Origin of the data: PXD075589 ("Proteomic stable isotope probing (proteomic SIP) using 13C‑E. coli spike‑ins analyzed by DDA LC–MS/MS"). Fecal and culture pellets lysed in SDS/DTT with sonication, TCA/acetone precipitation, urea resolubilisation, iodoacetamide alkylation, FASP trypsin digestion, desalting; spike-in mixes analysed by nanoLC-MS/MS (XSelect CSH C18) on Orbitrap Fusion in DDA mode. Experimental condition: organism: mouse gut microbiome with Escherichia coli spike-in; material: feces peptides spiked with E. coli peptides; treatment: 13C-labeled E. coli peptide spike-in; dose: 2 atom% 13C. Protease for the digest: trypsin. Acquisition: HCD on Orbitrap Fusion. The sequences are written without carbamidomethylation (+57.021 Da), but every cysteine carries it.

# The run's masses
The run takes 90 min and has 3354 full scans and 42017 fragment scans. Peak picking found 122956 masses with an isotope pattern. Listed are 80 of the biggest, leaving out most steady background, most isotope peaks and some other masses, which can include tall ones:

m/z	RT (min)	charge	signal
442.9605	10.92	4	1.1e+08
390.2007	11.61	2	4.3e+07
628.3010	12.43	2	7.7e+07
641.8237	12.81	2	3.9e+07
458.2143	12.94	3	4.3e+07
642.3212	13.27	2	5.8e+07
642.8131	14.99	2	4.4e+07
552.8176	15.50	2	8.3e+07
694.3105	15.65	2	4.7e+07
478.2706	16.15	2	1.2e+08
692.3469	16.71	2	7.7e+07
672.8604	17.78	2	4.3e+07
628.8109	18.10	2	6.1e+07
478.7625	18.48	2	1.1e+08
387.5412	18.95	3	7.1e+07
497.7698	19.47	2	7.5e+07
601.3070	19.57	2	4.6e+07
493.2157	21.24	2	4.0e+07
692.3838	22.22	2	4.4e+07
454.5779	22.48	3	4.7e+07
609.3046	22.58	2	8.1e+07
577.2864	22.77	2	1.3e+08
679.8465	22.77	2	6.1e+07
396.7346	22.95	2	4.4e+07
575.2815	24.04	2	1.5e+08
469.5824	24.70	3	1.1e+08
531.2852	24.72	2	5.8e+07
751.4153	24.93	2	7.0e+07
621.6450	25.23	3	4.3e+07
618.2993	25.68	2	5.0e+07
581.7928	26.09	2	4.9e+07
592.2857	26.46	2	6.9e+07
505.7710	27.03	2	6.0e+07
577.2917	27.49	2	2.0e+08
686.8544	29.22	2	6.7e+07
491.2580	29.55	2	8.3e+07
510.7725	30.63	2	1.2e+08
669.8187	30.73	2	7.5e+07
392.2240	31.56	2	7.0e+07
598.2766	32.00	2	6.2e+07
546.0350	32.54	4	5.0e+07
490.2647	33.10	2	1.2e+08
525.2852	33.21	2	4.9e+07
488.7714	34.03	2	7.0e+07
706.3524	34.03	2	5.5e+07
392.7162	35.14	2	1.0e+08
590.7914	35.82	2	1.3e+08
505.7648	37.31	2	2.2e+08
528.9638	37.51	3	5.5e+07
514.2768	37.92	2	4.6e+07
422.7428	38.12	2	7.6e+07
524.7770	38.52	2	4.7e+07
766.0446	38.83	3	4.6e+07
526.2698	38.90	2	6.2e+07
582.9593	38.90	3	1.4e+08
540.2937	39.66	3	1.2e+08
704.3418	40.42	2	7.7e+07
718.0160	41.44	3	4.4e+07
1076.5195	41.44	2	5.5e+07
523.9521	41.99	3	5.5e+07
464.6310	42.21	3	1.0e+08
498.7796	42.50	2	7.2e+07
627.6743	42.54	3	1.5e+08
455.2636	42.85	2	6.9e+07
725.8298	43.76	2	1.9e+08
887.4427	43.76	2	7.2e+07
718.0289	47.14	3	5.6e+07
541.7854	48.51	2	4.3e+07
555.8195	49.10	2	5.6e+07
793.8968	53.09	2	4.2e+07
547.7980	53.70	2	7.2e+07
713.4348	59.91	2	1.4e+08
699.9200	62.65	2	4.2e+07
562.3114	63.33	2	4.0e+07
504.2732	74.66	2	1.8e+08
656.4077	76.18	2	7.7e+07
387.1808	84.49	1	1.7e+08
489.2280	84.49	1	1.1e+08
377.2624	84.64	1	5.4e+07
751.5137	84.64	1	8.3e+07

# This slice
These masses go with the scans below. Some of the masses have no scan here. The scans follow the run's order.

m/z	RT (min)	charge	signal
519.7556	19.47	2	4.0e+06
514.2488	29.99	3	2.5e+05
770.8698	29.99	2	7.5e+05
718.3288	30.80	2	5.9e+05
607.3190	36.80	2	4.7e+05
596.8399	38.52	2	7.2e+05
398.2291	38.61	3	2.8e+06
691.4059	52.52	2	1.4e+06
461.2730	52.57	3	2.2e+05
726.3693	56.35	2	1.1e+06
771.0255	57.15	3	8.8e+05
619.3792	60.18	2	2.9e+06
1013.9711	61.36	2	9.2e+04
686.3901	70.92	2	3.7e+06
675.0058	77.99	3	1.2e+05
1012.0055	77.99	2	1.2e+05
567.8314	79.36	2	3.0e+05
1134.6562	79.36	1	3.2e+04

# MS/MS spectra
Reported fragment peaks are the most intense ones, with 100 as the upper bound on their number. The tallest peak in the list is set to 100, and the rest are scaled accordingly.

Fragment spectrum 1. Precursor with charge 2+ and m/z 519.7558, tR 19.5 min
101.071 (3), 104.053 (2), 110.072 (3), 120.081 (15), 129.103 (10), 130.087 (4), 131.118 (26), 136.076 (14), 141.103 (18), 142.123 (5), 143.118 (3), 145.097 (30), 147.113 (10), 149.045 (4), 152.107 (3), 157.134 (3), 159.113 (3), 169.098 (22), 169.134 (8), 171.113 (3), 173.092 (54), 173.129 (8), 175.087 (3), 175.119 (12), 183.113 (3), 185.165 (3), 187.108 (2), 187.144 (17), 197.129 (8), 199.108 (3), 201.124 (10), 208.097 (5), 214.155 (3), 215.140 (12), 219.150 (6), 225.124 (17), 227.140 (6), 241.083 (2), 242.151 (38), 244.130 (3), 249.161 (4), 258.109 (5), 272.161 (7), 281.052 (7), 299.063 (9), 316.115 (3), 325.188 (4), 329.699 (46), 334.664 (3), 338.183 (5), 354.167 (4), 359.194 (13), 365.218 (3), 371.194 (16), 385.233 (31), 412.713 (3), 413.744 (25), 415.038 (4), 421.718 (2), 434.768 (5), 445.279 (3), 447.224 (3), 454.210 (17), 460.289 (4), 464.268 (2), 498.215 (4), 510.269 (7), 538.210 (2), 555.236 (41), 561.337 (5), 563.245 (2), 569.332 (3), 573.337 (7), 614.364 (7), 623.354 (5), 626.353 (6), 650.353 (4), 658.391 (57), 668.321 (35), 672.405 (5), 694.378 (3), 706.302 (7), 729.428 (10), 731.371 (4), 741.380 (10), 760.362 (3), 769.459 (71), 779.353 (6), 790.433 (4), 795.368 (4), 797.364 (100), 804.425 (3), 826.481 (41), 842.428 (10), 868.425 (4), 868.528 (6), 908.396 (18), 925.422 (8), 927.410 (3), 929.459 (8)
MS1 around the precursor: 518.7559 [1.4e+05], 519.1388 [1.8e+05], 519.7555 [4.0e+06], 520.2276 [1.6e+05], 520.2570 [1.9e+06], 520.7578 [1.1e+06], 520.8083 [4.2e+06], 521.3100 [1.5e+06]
Labelled peaks: 175.119 -> y1, 338.183 -> y2, 498.215 -> y3, 555.236 -> y4, 668.321 -> y5, 334.664 -> y5++, 797.364 -> y6, 925.422 -> y7, 242.151 -> b2, 371.194 -> b3, 538.210 -> y4-NH3, 779.353 -> y6-H2O, 908.396 -> y7-NH3, 454.210 -> y7-H2O++, 225.124 -> b2-NH3, 354.167 -> b3-NH3, 214.155 -> a2, 101.071 -> imm. Q, 136.076 -> imm. Y
Top hit: LQEIGCYR (confidence 99%)

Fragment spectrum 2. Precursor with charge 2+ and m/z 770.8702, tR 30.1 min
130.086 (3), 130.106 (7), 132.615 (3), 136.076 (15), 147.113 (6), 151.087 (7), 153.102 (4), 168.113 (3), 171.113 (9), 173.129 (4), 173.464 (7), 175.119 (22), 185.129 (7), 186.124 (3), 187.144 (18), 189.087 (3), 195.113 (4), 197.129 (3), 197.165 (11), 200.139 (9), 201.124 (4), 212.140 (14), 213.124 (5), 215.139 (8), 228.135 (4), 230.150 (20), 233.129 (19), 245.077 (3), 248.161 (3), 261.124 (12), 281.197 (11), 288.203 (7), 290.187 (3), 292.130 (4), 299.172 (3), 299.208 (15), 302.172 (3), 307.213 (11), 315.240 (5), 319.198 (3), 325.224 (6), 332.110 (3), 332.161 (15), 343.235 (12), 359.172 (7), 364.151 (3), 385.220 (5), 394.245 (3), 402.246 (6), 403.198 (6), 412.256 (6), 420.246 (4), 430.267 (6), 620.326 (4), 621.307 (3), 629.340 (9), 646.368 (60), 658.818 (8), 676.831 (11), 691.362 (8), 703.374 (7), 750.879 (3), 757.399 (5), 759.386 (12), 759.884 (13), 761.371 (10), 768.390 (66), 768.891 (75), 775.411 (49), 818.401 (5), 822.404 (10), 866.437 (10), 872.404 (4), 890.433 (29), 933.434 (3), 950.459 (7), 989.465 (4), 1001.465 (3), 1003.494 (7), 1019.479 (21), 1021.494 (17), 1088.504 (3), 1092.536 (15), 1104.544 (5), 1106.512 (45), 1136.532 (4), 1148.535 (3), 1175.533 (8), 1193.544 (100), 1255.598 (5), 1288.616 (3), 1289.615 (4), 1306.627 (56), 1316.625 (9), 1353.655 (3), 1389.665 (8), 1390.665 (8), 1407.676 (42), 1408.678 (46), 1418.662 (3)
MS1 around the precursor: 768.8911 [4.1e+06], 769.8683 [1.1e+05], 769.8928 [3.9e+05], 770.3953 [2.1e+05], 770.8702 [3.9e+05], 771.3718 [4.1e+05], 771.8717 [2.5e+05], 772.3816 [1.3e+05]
Labelled peaks: 147.113 -> y1, 248.161 -> y2, 319.198 -> y3, 420.246 -> y4, 620.326 -> y6, 691.362 -> y7, 822.404 -> y8, 950.459 -> y9, 1021.494 -> y10, 1092.536 -> y11, 1255.598 -> y12, 676.831 -> y13++, 189.087 -> b2, 130.086 -> y1-NH3, 230.150 -> y2-H2O, 302.172 -> y3-NH3, 933.434 -> y9-NH3, 1003.494 -> y10-H2O, 136.076 -> imm. Y
Top hit: STPYAAQMAAETATK (confidence 90%)
Further peaks fit a co-eluting peptide: VGVM(+15.99)FGNPETTTGGR (2+, m/z 769.87): 175.119 -> y1, 403.198 -> b4, 818.401 -> y8, 989.465 -> y10, 1136.532 -> y11

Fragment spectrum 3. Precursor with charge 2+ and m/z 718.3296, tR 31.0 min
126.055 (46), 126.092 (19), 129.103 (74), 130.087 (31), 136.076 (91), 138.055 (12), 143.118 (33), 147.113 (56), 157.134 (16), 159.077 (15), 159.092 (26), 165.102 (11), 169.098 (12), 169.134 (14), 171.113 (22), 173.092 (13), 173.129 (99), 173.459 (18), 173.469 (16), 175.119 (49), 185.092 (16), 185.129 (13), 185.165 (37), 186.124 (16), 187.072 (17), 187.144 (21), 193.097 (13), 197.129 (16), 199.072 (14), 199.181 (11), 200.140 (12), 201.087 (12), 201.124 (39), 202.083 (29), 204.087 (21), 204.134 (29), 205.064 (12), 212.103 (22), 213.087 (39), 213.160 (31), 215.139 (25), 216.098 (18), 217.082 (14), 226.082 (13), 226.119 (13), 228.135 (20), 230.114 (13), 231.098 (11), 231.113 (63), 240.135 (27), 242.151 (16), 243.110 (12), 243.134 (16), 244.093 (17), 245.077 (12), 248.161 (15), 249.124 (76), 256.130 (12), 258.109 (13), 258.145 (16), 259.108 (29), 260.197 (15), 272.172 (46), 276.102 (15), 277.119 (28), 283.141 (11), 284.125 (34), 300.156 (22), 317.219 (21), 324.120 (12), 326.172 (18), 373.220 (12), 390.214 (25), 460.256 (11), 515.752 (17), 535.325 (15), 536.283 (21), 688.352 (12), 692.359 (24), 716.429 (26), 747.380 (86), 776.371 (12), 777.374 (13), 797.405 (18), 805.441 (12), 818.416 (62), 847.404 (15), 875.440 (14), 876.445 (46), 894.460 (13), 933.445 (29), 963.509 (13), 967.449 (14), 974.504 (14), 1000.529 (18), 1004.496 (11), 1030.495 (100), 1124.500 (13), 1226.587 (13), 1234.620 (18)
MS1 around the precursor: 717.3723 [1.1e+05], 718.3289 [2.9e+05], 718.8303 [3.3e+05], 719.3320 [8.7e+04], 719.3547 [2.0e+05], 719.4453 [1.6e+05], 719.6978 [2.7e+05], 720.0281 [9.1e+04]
Labelled peaks: 175.119 -> y1, 272.172 -> y2, 373.220 -> y3, 536.283 -> y4, 747.380 -> y6, 818.416 -> y7, 933.445 -> y8, 1030.495 -> y9, 515.752 -> y9++, 277.119 -> b2, 259.108 -> b2-H2O, 249.124 -> a2, 283.141 -> int APN, 284.125 -> int PDA, 136.076 -> imm. Y
Top hit: EFEPDAPNYTPR (confidence 99%)

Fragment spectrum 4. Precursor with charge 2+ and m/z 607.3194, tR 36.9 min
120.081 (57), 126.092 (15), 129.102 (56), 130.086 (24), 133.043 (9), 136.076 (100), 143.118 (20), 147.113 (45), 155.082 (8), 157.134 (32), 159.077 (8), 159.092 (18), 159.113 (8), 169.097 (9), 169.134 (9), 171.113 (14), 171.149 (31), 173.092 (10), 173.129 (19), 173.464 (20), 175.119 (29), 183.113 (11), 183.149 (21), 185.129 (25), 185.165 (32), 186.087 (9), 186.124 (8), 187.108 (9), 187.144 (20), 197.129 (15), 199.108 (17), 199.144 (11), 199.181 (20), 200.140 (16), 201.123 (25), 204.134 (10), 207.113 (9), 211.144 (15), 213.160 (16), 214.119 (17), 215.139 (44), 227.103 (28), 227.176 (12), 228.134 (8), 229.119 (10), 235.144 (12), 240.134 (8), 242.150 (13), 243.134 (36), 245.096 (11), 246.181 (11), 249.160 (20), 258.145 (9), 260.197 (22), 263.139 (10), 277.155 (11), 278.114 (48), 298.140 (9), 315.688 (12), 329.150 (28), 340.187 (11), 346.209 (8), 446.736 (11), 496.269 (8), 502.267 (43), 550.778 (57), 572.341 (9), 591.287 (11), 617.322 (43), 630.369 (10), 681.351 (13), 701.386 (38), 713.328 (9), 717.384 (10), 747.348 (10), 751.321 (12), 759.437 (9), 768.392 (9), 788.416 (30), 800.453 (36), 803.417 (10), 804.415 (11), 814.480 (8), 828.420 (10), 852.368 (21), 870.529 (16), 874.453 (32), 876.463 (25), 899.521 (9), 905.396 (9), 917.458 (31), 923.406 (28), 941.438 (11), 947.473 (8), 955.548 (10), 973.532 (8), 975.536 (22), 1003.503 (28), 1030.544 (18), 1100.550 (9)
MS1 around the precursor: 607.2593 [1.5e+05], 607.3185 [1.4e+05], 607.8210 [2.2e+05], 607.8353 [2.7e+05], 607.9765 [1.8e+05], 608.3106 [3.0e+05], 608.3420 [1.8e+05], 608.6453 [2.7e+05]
Labelled peaks: 147.113 -> y1, 260.197 -> y2, 803.417 -> y7, 874.453 -> y8, 1003.503 -> y9, 1100.550 -> y10, 550.778 -> y10++, 211.144 -> b2, 340.187 -> b3, 129.102 -> y1-H2O, 130.086 -> y1-NH3, 183.149 -> a2
Top hit: LPEAGEDLELK (confidence 85%)

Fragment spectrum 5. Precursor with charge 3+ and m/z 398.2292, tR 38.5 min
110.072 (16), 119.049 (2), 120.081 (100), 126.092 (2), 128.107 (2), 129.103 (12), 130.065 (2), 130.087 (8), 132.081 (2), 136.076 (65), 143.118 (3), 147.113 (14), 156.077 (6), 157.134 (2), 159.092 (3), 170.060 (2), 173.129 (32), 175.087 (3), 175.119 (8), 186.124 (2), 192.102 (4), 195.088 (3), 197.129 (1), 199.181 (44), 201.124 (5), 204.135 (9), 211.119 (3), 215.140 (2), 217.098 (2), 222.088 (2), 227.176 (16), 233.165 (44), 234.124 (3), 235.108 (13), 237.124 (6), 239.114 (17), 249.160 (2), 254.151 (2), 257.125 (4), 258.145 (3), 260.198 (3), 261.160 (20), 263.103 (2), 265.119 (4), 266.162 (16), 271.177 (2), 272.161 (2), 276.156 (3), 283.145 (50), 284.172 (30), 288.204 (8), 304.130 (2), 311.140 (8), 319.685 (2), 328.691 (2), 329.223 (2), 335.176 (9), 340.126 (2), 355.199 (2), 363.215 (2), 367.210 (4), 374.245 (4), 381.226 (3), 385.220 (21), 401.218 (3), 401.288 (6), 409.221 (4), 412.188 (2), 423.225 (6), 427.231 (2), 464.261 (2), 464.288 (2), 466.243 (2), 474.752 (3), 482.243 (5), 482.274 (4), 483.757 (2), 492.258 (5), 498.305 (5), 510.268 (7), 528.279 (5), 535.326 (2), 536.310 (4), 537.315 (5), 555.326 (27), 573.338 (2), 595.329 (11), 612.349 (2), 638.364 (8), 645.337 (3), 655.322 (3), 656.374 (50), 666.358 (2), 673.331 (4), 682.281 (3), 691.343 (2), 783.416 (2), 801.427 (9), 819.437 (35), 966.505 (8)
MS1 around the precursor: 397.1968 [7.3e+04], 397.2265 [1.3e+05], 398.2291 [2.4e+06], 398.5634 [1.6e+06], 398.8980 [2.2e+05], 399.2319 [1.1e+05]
Labelled peaks: 147.113 -> y1, 284.172 -> y2, 385.220 -> y3, 498.305 -> y4, 555.326 -> y5, 656.374 -> y6, 328.691 -> y6++, 819.437 -> y7, 966.505 -> y8, 483.757 -> y8++, 227.176 -> b2, 374.245 -> b3, 129.103 -> y1-H2O, 130.087 -> y1-NH3, 266.162 -> y2-H2O, 367.210 -> y3-H2O, 319.685 -> y6-H2O++, 801.427 -> y7-H2O, 401.218 -> y7-H2O++, 474.752 -> y8-H2O++, 199.181 -> a2, 197.129 -> int LT-H2O, 211.119 -> int TH-CO, 215.140 -> int LT, 233.165 -> int LF-CO, 237.124 -> int YT-CO, 239.114 -> int TH, 254.151 -> int TGL-H2O, 261.160 -> int LF, 265.119 -> int YT, 272.161 -> int TGL, 283.145 -> int FY-CO, 311.140 -> int FY, 409.221 -> int GLTH, 412.188 -> int FYT, 110.072 -> imm. H, 120.081 -> imm. F, 136.076 -> imm. Y
Top hit: ILFYTGLTHK (confidence 99%)

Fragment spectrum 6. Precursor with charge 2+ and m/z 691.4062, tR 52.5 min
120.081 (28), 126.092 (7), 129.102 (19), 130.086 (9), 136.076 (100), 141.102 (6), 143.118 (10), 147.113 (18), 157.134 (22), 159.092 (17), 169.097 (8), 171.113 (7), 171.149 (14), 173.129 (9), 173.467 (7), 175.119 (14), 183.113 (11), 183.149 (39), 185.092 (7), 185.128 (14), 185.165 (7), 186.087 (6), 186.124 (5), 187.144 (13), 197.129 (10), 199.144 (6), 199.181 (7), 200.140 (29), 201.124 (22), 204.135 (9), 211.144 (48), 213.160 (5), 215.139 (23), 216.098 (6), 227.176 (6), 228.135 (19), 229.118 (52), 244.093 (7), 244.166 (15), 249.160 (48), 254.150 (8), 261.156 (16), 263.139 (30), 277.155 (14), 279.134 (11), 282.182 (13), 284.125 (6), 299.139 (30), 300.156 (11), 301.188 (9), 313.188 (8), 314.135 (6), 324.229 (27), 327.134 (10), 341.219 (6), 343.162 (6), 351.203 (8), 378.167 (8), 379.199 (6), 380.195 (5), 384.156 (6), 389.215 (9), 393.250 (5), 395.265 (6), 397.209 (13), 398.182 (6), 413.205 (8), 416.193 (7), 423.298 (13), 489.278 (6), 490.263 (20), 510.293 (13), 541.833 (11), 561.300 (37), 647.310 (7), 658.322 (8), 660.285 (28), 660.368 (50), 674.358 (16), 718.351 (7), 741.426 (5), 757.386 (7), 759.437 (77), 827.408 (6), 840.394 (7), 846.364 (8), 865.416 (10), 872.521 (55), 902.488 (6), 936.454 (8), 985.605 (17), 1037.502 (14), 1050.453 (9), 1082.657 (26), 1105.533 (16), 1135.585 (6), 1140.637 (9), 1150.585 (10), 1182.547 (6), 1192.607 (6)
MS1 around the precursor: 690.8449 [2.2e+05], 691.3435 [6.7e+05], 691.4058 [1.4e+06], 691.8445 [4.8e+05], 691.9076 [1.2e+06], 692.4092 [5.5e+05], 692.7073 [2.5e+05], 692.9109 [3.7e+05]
Labelled peaks: 147.113 -> y1, 204.135 -> y2, 261.156 -> y3, 389.215 -> y4, 490.263 -> y5, 561.300 -> y6, 660.368 -> y7, 759.437 -> y8, 872.521 -> y9, 985.605 -> y10, 1082.657 -> y11, 541.833 -> y11++, 229.118 -> b2, 300.156 -> b3, 397.209 -> b4, 510.293 -> b5, 129.102 -> y1-H2O, 130.086 -> y1-NH3, 186.124 -> y2-H2O, 741.426 -> y8-H2O, 379.199 -> b4-H2O, 201.124 -> a2, 282.182 -> int APL, 284.125 -> int DAP, 324.229 -> int PLI, 395.265 -> int APLI, 423.298 -> int PLIV
Top hit: LDAPLIVVATQGGK (confidence 99%)
Further peaks fit a co-eluting peptide: YIANYVLEHPY (2+, m/z 691.34): 277.155 -> b2, 279.134 -> y2, 416.193 -> y3, 658.322 -> y5, 757.386 -> y6, 1105.533 -> y9

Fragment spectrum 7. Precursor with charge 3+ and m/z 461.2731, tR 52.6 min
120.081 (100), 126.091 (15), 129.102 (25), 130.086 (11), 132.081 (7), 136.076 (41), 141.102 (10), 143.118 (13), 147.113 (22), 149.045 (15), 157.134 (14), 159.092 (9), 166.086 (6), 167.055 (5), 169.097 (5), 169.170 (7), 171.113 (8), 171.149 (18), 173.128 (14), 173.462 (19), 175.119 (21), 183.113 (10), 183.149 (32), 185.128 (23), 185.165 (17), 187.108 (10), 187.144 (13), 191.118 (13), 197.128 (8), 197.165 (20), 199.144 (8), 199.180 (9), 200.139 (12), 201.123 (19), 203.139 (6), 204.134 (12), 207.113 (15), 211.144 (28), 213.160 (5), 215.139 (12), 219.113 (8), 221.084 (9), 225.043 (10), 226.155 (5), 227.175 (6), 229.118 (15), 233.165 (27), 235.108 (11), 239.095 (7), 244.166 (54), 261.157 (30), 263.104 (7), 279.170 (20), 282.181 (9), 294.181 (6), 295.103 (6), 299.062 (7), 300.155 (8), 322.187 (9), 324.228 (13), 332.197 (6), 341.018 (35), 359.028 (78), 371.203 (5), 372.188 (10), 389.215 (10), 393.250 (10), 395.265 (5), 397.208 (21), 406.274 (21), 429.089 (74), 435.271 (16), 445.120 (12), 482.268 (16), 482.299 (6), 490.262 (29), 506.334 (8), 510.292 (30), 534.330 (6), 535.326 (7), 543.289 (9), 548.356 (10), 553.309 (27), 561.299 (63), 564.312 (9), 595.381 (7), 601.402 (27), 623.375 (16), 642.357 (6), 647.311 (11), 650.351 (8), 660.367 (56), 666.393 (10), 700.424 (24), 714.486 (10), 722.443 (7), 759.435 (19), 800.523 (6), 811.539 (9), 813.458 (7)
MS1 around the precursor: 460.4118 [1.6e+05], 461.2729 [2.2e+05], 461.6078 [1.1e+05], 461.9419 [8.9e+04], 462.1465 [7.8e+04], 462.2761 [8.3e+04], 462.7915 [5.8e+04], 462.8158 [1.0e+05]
The same neutral mass as scan 6, in a different charge state and at about the same time. The peaks in common include scan 6's y1, y2, y3, y4, y5, y6, y7 and y8.
Labelled peaks: 147.113 -> y1, 204.134 -> y2, 261.157 -> y3, 389.215 -> y4, 490.262 -> y5, 561.299 -> y6, 660.367 -> y7, 759.435 -> y8, 229.118 -> b2, 300.155 -> b3, 397.208 -> b4, 510.292 -> b5, 623.375 -> b6, 722.443 -> b7, 129.102 -> y1-H2O, 130.086 -> y1-NH3, 187.108 -> y2-NH3, 371.203 -> y4-H2O, 372.188 -> y4-NH3, 543.289 -> y6-H2O, 642.357 -> y7-H2O, 201.123 -> a2, 482.299 -> a5, 595.381 -> a6, 282.181 -> int APL, 324.228 -> int PLI, 395.265 -> int APLI
Top hit: LDAPLIVVATQGGK (confidence 98%)

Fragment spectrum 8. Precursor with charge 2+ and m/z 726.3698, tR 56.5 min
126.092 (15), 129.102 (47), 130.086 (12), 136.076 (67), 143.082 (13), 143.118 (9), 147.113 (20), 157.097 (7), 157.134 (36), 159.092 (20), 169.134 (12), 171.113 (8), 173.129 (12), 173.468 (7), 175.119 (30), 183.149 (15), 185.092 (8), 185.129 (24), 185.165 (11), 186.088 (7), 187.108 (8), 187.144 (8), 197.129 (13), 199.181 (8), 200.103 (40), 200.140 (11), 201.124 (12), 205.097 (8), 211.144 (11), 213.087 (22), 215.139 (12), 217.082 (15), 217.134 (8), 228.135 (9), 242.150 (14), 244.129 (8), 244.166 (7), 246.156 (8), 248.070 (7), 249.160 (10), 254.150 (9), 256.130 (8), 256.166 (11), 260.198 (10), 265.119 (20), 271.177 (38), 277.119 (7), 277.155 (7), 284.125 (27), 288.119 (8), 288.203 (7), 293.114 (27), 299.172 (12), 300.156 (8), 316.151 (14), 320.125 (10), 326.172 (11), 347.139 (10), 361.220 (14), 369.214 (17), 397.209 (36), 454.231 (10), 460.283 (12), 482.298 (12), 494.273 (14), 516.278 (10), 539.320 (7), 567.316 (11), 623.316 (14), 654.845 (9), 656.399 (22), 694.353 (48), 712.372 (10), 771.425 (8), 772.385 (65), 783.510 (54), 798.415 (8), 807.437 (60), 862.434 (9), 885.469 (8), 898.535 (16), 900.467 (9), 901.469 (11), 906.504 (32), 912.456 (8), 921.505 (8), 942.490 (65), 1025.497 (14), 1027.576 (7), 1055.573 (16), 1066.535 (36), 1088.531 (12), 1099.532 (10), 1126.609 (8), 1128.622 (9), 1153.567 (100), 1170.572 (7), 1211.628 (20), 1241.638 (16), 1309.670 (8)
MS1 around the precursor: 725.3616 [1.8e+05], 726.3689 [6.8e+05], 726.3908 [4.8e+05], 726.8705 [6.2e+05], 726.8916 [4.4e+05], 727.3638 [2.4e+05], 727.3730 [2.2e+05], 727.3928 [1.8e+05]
Labelled peaks: 175.119 -> y1, 246.156 -> y2, 494.273 -> y4, 623.316 -> y5, 694.353 -> y6, 807.437 -> y7, 906.504 -> y8, 1066.535 -> y9, 1153.567 -> y10, 1309.670 -> y12, 143.082 -> b2, 200.103 -> b3, 299.172 -> b4, 271.177 -> a4, 228.135 -> int AGV, 244.129 -> int GVS, 347.139 -> int VSC
Top hit: AAGVSCVIAETFAR (confidence 99%)
Further peaks fit a co-eluting peptide: LPDAIGIPEEELR (2+, m/z 726.39): 211.144 -> b2, 288.203 -> y2, 326.172 -> b3, 397.209 -> b4, 567.316 -> b6, 772.385 -> y6, 885.469 -> y7, 942.490 -> y8, 1055.573 -> y9, 1126.609 -> y10, 1241.638 -> y11

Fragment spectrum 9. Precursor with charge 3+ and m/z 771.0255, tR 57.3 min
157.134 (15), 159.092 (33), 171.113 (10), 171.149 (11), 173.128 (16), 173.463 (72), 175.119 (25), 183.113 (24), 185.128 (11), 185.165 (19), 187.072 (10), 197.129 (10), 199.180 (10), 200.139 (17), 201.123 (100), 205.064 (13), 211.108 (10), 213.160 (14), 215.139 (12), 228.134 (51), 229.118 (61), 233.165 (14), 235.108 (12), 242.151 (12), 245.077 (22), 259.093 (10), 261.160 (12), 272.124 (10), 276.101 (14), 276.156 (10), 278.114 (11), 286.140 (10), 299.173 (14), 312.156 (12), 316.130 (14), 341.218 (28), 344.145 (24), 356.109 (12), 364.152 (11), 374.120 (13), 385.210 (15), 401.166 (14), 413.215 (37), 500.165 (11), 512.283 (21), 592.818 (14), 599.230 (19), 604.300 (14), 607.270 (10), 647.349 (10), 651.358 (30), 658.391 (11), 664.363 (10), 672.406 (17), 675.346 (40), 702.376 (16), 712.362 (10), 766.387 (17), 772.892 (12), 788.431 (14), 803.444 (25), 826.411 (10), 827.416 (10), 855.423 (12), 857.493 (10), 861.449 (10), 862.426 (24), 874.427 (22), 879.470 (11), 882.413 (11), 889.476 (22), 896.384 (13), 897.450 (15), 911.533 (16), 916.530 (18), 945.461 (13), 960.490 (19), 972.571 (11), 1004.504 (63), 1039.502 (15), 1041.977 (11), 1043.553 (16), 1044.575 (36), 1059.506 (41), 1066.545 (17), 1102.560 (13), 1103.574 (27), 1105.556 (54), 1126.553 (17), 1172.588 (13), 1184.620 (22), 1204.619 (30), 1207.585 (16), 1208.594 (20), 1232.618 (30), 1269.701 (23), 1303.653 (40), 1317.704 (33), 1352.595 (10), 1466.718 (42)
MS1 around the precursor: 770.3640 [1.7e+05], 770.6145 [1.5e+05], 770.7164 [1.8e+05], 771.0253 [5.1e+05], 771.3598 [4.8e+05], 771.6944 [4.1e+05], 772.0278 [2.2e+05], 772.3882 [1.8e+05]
Labelled peaks: 276.156 -> y2, 413.215 -> y3, 512.283 -> y4, 675.346 -> y5, 788.431 -> y6, 889.476 -> y7, 1004.504 -> y8, 1103.574 -> y9, 1232.618 -> y10, 1303.653 -> y11, 1466.718 -> y12, 855.423 -> y15++, 1041.977 -> y18++, 229.118 -> b2, 344.145 -> b3, 211.108 -> b2-H2O, 201.123 -> a2, 356.109 -> int EDE-H2O, 364.152 -> int YAE, 374.120 -> int EDE
Top hit: VEDEEGSVYAEVDTIYVHEK (confidence 99%)

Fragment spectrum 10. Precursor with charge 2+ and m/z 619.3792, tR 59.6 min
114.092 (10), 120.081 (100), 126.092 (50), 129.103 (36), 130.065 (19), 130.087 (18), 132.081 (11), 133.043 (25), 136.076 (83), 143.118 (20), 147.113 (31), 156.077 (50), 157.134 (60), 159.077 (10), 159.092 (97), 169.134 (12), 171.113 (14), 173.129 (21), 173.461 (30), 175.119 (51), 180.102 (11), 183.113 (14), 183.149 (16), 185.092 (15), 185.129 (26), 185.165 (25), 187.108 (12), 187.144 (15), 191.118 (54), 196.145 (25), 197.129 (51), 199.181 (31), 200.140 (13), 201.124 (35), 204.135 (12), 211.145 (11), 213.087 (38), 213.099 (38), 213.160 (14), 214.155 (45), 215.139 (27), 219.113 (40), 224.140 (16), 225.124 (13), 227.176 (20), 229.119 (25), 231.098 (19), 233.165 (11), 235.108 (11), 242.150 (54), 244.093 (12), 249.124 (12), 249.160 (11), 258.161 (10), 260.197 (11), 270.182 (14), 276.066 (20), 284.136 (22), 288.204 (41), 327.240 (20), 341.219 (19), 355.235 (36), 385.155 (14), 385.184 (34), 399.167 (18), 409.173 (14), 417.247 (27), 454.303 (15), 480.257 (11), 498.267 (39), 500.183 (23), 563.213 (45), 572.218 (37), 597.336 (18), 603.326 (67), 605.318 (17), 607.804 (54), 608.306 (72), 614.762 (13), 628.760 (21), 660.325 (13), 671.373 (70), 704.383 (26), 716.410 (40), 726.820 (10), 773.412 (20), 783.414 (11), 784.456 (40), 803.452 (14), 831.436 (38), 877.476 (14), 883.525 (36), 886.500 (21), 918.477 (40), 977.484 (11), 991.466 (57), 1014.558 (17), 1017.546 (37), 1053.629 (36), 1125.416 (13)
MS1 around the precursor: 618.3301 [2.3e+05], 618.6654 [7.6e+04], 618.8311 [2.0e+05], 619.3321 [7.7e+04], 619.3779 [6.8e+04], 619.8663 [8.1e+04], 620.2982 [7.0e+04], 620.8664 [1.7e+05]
Labelled peaks: 147.113 -> y1, 204.135 -> y2, 671.373 -> y6, 784.456 -> y7, 883.525 -> y8, 1053.629 -> y10, 185.129 -> b2, 242.150 -> b3, 355.235 -> b4, 454.303 -> b5, 129.103 -> y1-H2O, 130.087 -> y1-NH3, 187.108 -> y2-NH3, 224.140 -> b3-H2O, 157.134 -> a2, 214.155 -> a3, 327.240 -> a4
Top hit: AIGLVIPELQGK (confidence 99%)

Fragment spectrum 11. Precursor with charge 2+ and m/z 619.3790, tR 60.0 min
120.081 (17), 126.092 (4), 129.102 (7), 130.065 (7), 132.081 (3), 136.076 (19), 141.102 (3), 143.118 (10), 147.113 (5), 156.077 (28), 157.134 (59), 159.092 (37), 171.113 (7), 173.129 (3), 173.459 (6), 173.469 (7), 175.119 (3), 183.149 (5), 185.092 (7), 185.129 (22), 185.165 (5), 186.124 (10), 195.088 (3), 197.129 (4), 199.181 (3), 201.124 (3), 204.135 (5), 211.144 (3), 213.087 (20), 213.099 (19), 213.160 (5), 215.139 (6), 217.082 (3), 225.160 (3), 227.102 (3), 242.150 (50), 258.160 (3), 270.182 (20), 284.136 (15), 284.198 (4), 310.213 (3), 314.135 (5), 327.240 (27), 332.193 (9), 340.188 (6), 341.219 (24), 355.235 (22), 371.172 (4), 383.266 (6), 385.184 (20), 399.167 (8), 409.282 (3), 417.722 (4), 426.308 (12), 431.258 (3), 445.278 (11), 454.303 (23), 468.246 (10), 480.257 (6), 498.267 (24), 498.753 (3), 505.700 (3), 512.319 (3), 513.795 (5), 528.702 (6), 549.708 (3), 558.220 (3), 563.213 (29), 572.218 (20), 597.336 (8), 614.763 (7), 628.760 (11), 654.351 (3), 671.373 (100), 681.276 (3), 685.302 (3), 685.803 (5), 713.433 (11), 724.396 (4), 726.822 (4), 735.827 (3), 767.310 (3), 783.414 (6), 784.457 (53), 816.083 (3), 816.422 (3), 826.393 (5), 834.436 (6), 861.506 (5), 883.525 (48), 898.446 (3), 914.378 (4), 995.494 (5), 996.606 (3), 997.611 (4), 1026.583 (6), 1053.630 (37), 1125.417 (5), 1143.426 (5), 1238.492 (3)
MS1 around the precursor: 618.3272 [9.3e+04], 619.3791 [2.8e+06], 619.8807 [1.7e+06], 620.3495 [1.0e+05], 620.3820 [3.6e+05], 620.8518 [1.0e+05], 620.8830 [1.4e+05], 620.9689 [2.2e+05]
Same precursor as scan 10 and at about the same time. Shared peaks include scan 10's b4, b5, y1, y2, y6, y7, y8 and y10.
Labelled peaks: 147.113 -> y1, 204.135 -> y2, 332.193 -> y3, 445.278 -> y4, 671.373 -> y6, 784.457 -> y7, 883.525 -> y8, 996.606 -> y9, 1053.630 -> y10, 185.129 -> b2, 242.150 -> b3, 355.235 -> b4, 454.303 -> b5, 129.102 -> y1-H2O, 186.124 -> y2-H2O, 654.351 -> y6-NH3, 157.134 -> a2, 327.240 -> a4, 426.308 -> a5, 143.118 -> int IG-CO, 171.113 -> int IG, 183.149 -> int IP-CO, 185.165 -> int LV-CO, 211.144 -> int IP, 213.160 -> int LV, 227.102 -> int PE, 270.182 -> int GLV, 284.198 -> int IGL, 310.213 -> int VIP, 340.188 -> int IPE, 383.266 -> int IGLV, 468.246 -> int PELQ, 997.611 -> y9 M+1
Top hit: AIGLVIPELQGK (confidence 99%)

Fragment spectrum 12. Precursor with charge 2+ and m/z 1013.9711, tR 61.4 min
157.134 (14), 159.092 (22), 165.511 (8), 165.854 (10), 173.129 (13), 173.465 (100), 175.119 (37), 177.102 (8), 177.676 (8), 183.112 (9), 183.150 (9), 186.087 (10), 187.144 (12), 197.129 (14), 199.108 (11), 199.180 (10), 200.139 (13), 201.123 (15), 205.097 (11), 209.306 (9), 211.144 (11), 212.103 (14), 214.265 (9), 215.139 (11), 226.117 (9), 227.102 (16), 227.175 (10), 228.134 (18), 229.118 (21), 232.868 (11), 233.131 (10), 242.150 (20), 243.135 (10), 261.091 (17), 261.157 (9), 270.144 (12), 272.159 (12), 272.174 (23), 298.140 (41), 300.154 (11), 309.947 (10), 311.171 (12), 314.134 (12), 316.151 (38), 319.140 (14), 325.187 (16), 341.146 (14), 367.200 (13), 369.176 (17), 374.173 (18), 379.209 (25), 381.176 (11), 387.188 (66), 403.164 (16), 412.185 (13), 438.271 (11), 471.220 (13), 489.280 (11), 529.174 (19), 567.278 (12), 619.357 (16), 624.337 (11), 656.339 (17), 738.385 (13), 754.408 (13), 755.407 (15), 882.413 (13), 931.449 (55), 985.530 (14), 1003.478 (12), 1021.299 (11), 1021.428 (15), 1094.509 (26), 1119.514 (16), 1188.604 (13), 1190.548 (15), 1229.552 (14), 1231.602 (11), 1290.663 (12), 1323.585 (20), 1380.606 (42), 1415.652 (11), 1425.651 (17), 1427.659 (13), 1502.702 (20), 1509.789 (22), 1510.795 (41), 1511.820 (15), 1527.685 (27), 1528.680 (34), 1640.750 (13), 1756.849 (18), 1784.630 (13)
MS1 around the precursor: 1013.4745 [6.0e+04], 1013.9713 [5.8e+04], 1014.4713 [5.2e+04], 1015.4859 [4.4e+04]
Labelled peaks: 175.119 -> y1, 489.280 -> y5, 931.449 -> y9, 1094.509 -> y10, 1323.585 -> y12, 1380.606 -> y13, 1527.685 -> y14, 1640.750 -> y15, 316.151 -> b3, 387.188 -> b4, 298.140 -> b3-H2O, 369.176 -> b4-H2O, 272.159 -> int SLA, 319.140 -> int FGN, 1528.680 -> y14 M+1
Top hit: DSLAIFGNDYPTEDGTGVR (confidence 99%)

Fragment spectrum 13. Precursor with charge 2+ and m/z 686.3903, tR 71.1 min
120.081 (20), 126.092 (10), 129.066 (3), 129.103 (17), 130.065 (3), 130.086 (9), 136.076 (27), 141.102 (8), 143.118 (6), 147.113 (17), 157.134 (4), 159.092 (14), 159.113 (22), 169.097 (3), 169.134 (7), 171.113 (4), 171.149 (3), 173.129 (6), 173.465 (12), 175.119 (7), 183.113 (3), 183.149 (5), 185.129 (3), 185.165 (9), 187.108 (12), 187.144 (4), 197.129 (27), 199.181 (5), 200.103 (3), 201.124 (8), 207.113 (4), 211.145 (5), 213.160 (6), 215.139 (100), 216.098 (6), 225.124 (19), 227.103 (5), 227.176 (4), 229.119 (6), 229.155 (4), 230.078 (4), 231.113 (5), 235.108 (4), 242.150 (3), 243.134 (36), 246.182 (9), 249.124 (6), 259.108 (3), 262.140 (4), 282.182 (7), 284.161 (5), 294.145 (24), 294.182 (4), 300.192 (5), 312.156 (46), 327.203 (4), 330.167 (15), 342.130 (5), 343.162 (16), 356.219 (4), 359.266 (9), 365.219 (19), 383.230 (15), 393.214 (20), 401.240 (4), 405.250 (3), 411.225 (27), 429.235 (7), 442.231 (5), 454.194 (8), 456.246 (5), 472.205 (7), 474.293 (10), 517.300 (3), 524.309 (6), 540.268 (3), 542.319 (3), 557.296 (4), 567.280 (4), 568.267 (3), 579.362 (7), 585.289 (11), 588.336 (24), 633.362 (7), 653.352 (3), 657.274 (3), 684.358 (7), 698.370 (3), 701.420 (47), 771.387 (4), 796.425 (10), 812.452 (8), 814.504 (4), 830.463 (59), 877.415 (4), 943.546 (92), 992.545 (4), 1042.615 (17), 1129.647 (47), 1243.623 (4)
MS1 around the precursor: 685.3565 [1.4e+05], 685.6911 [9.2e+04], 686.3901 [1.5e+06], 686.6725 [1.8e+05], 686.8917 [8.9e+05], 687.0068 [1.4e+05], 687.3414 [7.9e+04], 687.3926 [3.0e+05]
Labelled peaks: 147.113 -> y1, 246.182 -> y2, 359.266 -> y3, 474.293 -> y4, 588.336 -> y5, 701.420 -> y6, 830.463 -> y7, 943.546 -> y8, 1042.615 -> y9, 1129.647 -> y10, 243.134 -> b2, 330.167 -> b3, 429.235 -> b4, 542.319 -> b5, 129.103 -> y1-H2O, 130.086 -> y1-NH3, 229.155 -> y2-NH3, 812.452 -> y7-H2O, 225.124 -> b2-H2O, 312.156 -> b3-H2O, 411.225 -> b4-H2O, 524.309 -> b5-H2O, 653.352 -> b6-H2O, 215.139 -> a2, 401.240 -> a4, 159.113 -> int SV-CO, 169.097 -> int SV-H2O, 173.129 -> int LS-CO, 183.113 -> int LS-H2O, 185.165 -> int VL-CO, 187.108 -> int SV, 201.124 -> int LS, 213.160 -> int VL, 229.119 -> int DL, 230.078 -> int ND, 282.182 -> int LSV-H2O, 300.192 -> int LSV, 343.162 -> int LND, 356.219 -> int LEL, 442.231 -> int NDLV, 456.246 -> int LNDL, 472.205 -> int ELND
Top hit: ELSVLELNDLVK (confidence 99%)

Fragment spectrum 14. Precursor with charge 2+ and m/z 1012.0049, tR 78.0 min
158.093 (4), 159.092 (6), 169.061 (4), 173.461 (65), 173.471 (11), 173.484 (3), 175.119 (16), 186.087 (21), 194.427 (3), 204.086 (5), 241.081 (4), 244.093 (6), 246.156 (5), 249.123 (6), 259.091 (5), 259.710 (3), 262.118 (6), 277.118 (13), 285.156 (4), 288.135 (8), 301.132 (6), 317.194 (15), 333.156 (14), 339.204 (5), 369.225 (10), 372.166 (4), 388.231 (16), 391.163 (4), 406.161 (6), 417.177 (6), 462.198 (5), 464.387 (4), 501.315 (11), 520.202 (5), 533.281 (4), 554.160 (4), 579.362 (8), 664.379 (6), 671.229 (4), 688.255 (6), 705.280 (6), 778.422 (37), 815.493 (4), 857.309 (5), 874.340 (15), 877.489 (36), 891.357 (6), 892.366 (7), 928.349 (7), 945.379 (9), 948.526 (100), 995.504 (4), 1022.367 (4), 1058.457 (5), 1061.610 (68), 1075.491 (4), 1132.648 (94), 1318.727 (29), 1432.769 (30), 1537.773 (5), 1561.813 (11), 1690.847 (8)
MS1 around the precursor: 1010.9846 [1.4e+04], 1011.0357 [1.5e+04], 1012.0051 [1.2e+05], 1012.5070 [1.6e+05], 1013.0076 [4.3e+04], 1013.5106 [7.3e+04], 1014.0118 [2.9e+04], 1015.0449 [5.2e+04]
Labelled peaks: 175.119 -> y1, 246.156 -> y2, 317.194 -> y3, 388.231 -> y4, 501.315 -> y5, 664.379 -> y6, 778.422 -> y7, 877.489 -> y8, 948.526 -> y9, 1061.610 -> y10, 1132.648 -> y11, 1318.727 -> y12, 1432.769 -> y13, 1561.813 -> y14, 1690.847 -> y15, 186.087 -> b2, 333.156 -> b3, 462.198 -> b4, 705.280 -> b6, 891.357 -> b7, 1075.491 -> b9, 169.061 -> b2-NH3, 688.255 -> b6-NH3, 874.340 -> b7-NH3, 945.379 -> b8-NH3, 1058.457 -> b9-NH3, 158.093 -> a2, 241.081 -> int EE-H2O, 244.093 -> int EN, 249.123 -> int FE-CO, 259.091 -> int EE, 262.118 -> int NF, 277.118 -> int FE, 285.156 -> int AVN, 301.132 -> int NW, 372.166 -> int NWA, 391.163 -> int NFE, 406.161 -> int FEE, 520.202 -> int NFEE, 159.092 -> imm. W, 892.366 -> b7 M+1
Top hit: ANFEENWAIAVNYLAAAR (confidence 99%)

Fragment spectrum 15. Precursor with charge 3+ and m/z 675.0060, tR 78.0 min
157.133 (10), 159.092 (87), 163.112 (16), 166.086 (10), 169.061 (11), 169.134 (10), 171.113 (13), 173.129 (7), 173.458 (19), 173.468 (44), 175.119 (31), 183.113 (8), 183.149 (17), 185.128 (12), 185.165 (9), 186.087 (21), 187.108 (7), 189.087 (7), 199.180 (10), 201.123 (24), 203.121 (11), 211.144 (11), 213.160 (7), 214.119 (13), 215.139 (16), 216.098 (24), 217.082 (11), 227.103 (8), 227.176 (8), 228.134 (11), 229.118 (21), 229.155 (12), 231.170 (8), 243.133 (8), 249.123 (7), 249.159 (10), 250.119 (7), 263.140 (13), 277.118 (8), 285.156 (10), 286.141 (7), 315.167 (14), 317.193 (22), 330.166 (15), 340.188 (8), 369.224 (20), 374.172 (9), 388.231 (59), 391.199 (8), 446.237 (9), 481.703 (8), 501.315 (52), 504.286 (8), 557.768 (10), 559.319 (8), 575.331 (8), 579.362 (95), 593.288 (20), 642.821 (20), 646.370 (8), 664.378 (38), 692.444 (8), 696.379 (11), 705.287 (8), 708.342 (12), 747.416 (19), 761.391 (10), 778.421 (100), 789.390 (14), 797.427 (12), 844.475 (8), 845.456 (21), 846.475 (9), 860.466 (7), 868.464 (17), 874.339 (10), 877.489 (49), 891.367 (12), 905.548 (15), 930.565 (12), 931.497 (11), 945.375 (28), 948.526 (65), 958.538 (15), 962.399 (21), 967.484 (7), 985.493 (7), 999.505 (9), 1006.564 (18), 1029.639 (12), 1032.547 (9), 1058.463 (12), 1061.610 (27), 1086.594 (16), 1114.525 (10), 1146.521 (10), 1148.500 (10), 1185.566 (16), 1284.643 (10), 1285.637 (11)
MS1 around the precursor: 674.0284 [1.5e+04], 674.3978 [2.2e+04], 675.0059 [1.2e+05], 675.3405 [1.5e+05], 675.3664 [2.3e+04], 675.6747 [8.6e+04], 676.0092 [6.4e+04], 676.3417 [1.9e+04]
The same neutral mass as scan 14, at another charge and at about the same time. Shared peaks include scan 14's y3, y4, y5, y6, y7, y8, y9 and y10.
Labelled peaks: 175.119 -> y1, 317.193 -> y3, 388.231 -> y4, 501.315 -> y5, 664.378 -> y6, 778.421 -> y7, 877.489 -> y8, 948.526 -> y9, 1061.610 -> y10, 186.087 -> b2, 705.287 -> b6, 891.367 -> b7, 962.399 -> b8, 1146.521 -> b10, 761.391 -> y7-NH3, 860.466 -> y8-NH3, 931.497 -> y9-NH3, 967.484 -> y17-H2O++, 169.061 -> b2-NH3, 874.339 -> b7-NH3, 945.375 -> b8-NH3, 1058.463 -> b9-NH3, 157.133 -> int AI-CO, 171.113 -> int AV, 185.128 -> int AI, 214.119 -> int VN, 249.123 -> int FE-CO, 277.118 -> int FE, 285.156 -> int AVN, 391.199 -> int NYL, 159.092 -> imm. W
Top hit: ANFEENWAIAVNYLAAAR (confidence 99%)

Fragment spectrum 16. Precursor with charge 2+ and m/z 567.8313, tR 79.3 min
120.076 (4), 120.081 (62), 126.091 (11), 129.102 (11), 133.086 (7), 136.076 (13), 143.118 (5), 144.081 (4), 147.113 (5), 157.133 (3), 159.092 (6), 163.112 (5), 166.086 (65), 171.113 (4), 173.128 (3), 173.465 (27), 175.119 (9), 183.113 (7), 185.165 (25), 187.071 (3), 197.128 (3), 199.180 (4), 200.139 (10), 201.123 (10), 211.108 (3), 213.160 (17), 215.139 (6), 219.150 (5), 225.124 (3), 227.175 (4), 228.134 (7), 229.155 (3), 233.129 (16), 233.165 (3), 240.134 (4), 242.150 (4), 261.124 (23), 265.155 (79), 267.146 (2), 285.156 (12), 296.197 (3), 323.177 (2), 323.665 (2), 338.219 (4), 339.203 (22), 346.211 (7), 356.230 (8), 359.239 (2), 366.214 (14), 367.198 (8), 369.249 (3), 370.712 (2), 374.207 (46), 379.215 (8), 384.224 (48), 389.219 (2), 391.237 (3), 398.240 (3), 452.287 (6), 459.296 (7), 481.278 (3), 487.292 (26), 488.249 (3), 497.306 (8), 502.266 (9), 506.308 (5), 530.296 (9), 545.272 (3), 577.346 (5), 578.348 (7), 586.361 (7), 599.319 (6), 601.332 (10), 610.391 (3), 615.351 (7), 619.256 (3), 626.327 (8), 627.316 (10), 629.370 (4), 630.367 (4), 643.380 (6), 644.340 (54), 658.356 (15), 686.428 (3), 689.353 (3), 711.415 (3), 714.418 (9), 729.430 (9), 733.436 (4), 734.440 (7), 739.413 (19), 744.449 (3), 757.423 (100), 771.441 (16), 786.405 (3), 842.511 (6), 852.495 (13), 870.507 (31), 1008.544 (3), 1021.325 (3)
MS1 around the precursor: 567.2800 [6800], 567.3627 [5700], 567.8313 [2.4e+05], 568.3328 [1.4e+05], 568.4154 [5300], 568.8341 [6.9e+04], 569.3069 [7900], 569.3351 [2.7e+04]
Labelled peaks: 166.086 -> y1, 265.155 -> y2, 228.134 -> b2, 285.156 -> b3, 384.224 -> b4, 481.278 -> b5, 644.340 -> b6, 757.423 -> b7, 870.507 -> b8, 211.108 -> b2-NH3, 267.146 -> b3-H2O, 366.214 -> b4-H2O, 367.198 -> b4-NH3, 626.327 -> b6-H2O, 627.316 -> b6-NH3, 739.413 -> b7-H2O, 852.495 -> b8-H2O, 200.139 -> a2, 356.230 -> a4, 729.430 -> a7, 842.511 -> a8, 185.165 -> int IV-CO, 197.128 -> int VP, 199.180 -> int II-CO, 213.160 -> int IV, 227.175 -> int II, 233.129 -> int PY-CO, 261.124 -> int PY, 374.207 -> int PYI, 487.292 -> int PYII, 586.361 -> int PYIIV, 120.081 -> imm. F, 136.076 -> imm. Y
Top hit: QVGVPYIIVF (confidence 99%)

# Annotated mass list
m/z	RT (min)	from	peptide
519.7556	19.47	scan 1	LQEIGCYR
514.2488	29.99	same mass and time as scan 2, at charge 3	STPYAAQMAAETATK
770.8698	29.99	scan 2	STPYAAQMAAETATK
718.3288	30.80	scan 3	EFEPDAPNYTPR
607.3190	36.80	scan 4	LPEAGEDLELK
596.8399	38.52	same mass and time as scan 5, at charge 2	ILFYTGLTHK
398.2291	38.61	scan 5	ILFYTGLTHK
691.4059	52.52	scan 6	LDAPLIVVATQGGK
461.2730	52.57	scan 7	LDAPLIVVATQGGK
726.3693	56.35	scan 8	AAGVSCVIAETFAR
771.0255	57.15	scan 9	VEDEEGSVYAEVDTIYVHEK
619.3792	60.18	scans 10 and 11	AIGLVIPELQGK
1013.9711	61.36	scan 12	DSLAIFGNDYPTEDGTGVR
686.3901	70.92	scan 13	ELSVLELNDLVK
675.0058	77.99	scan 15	ANFEENWAIAVNYLAAAR
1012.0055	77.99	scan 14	ANFEENWAIAVNYLAAAR
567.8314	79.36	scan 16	QVGVPYIIVF
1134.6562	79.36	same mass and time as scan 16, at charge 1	QVGVPYIIVF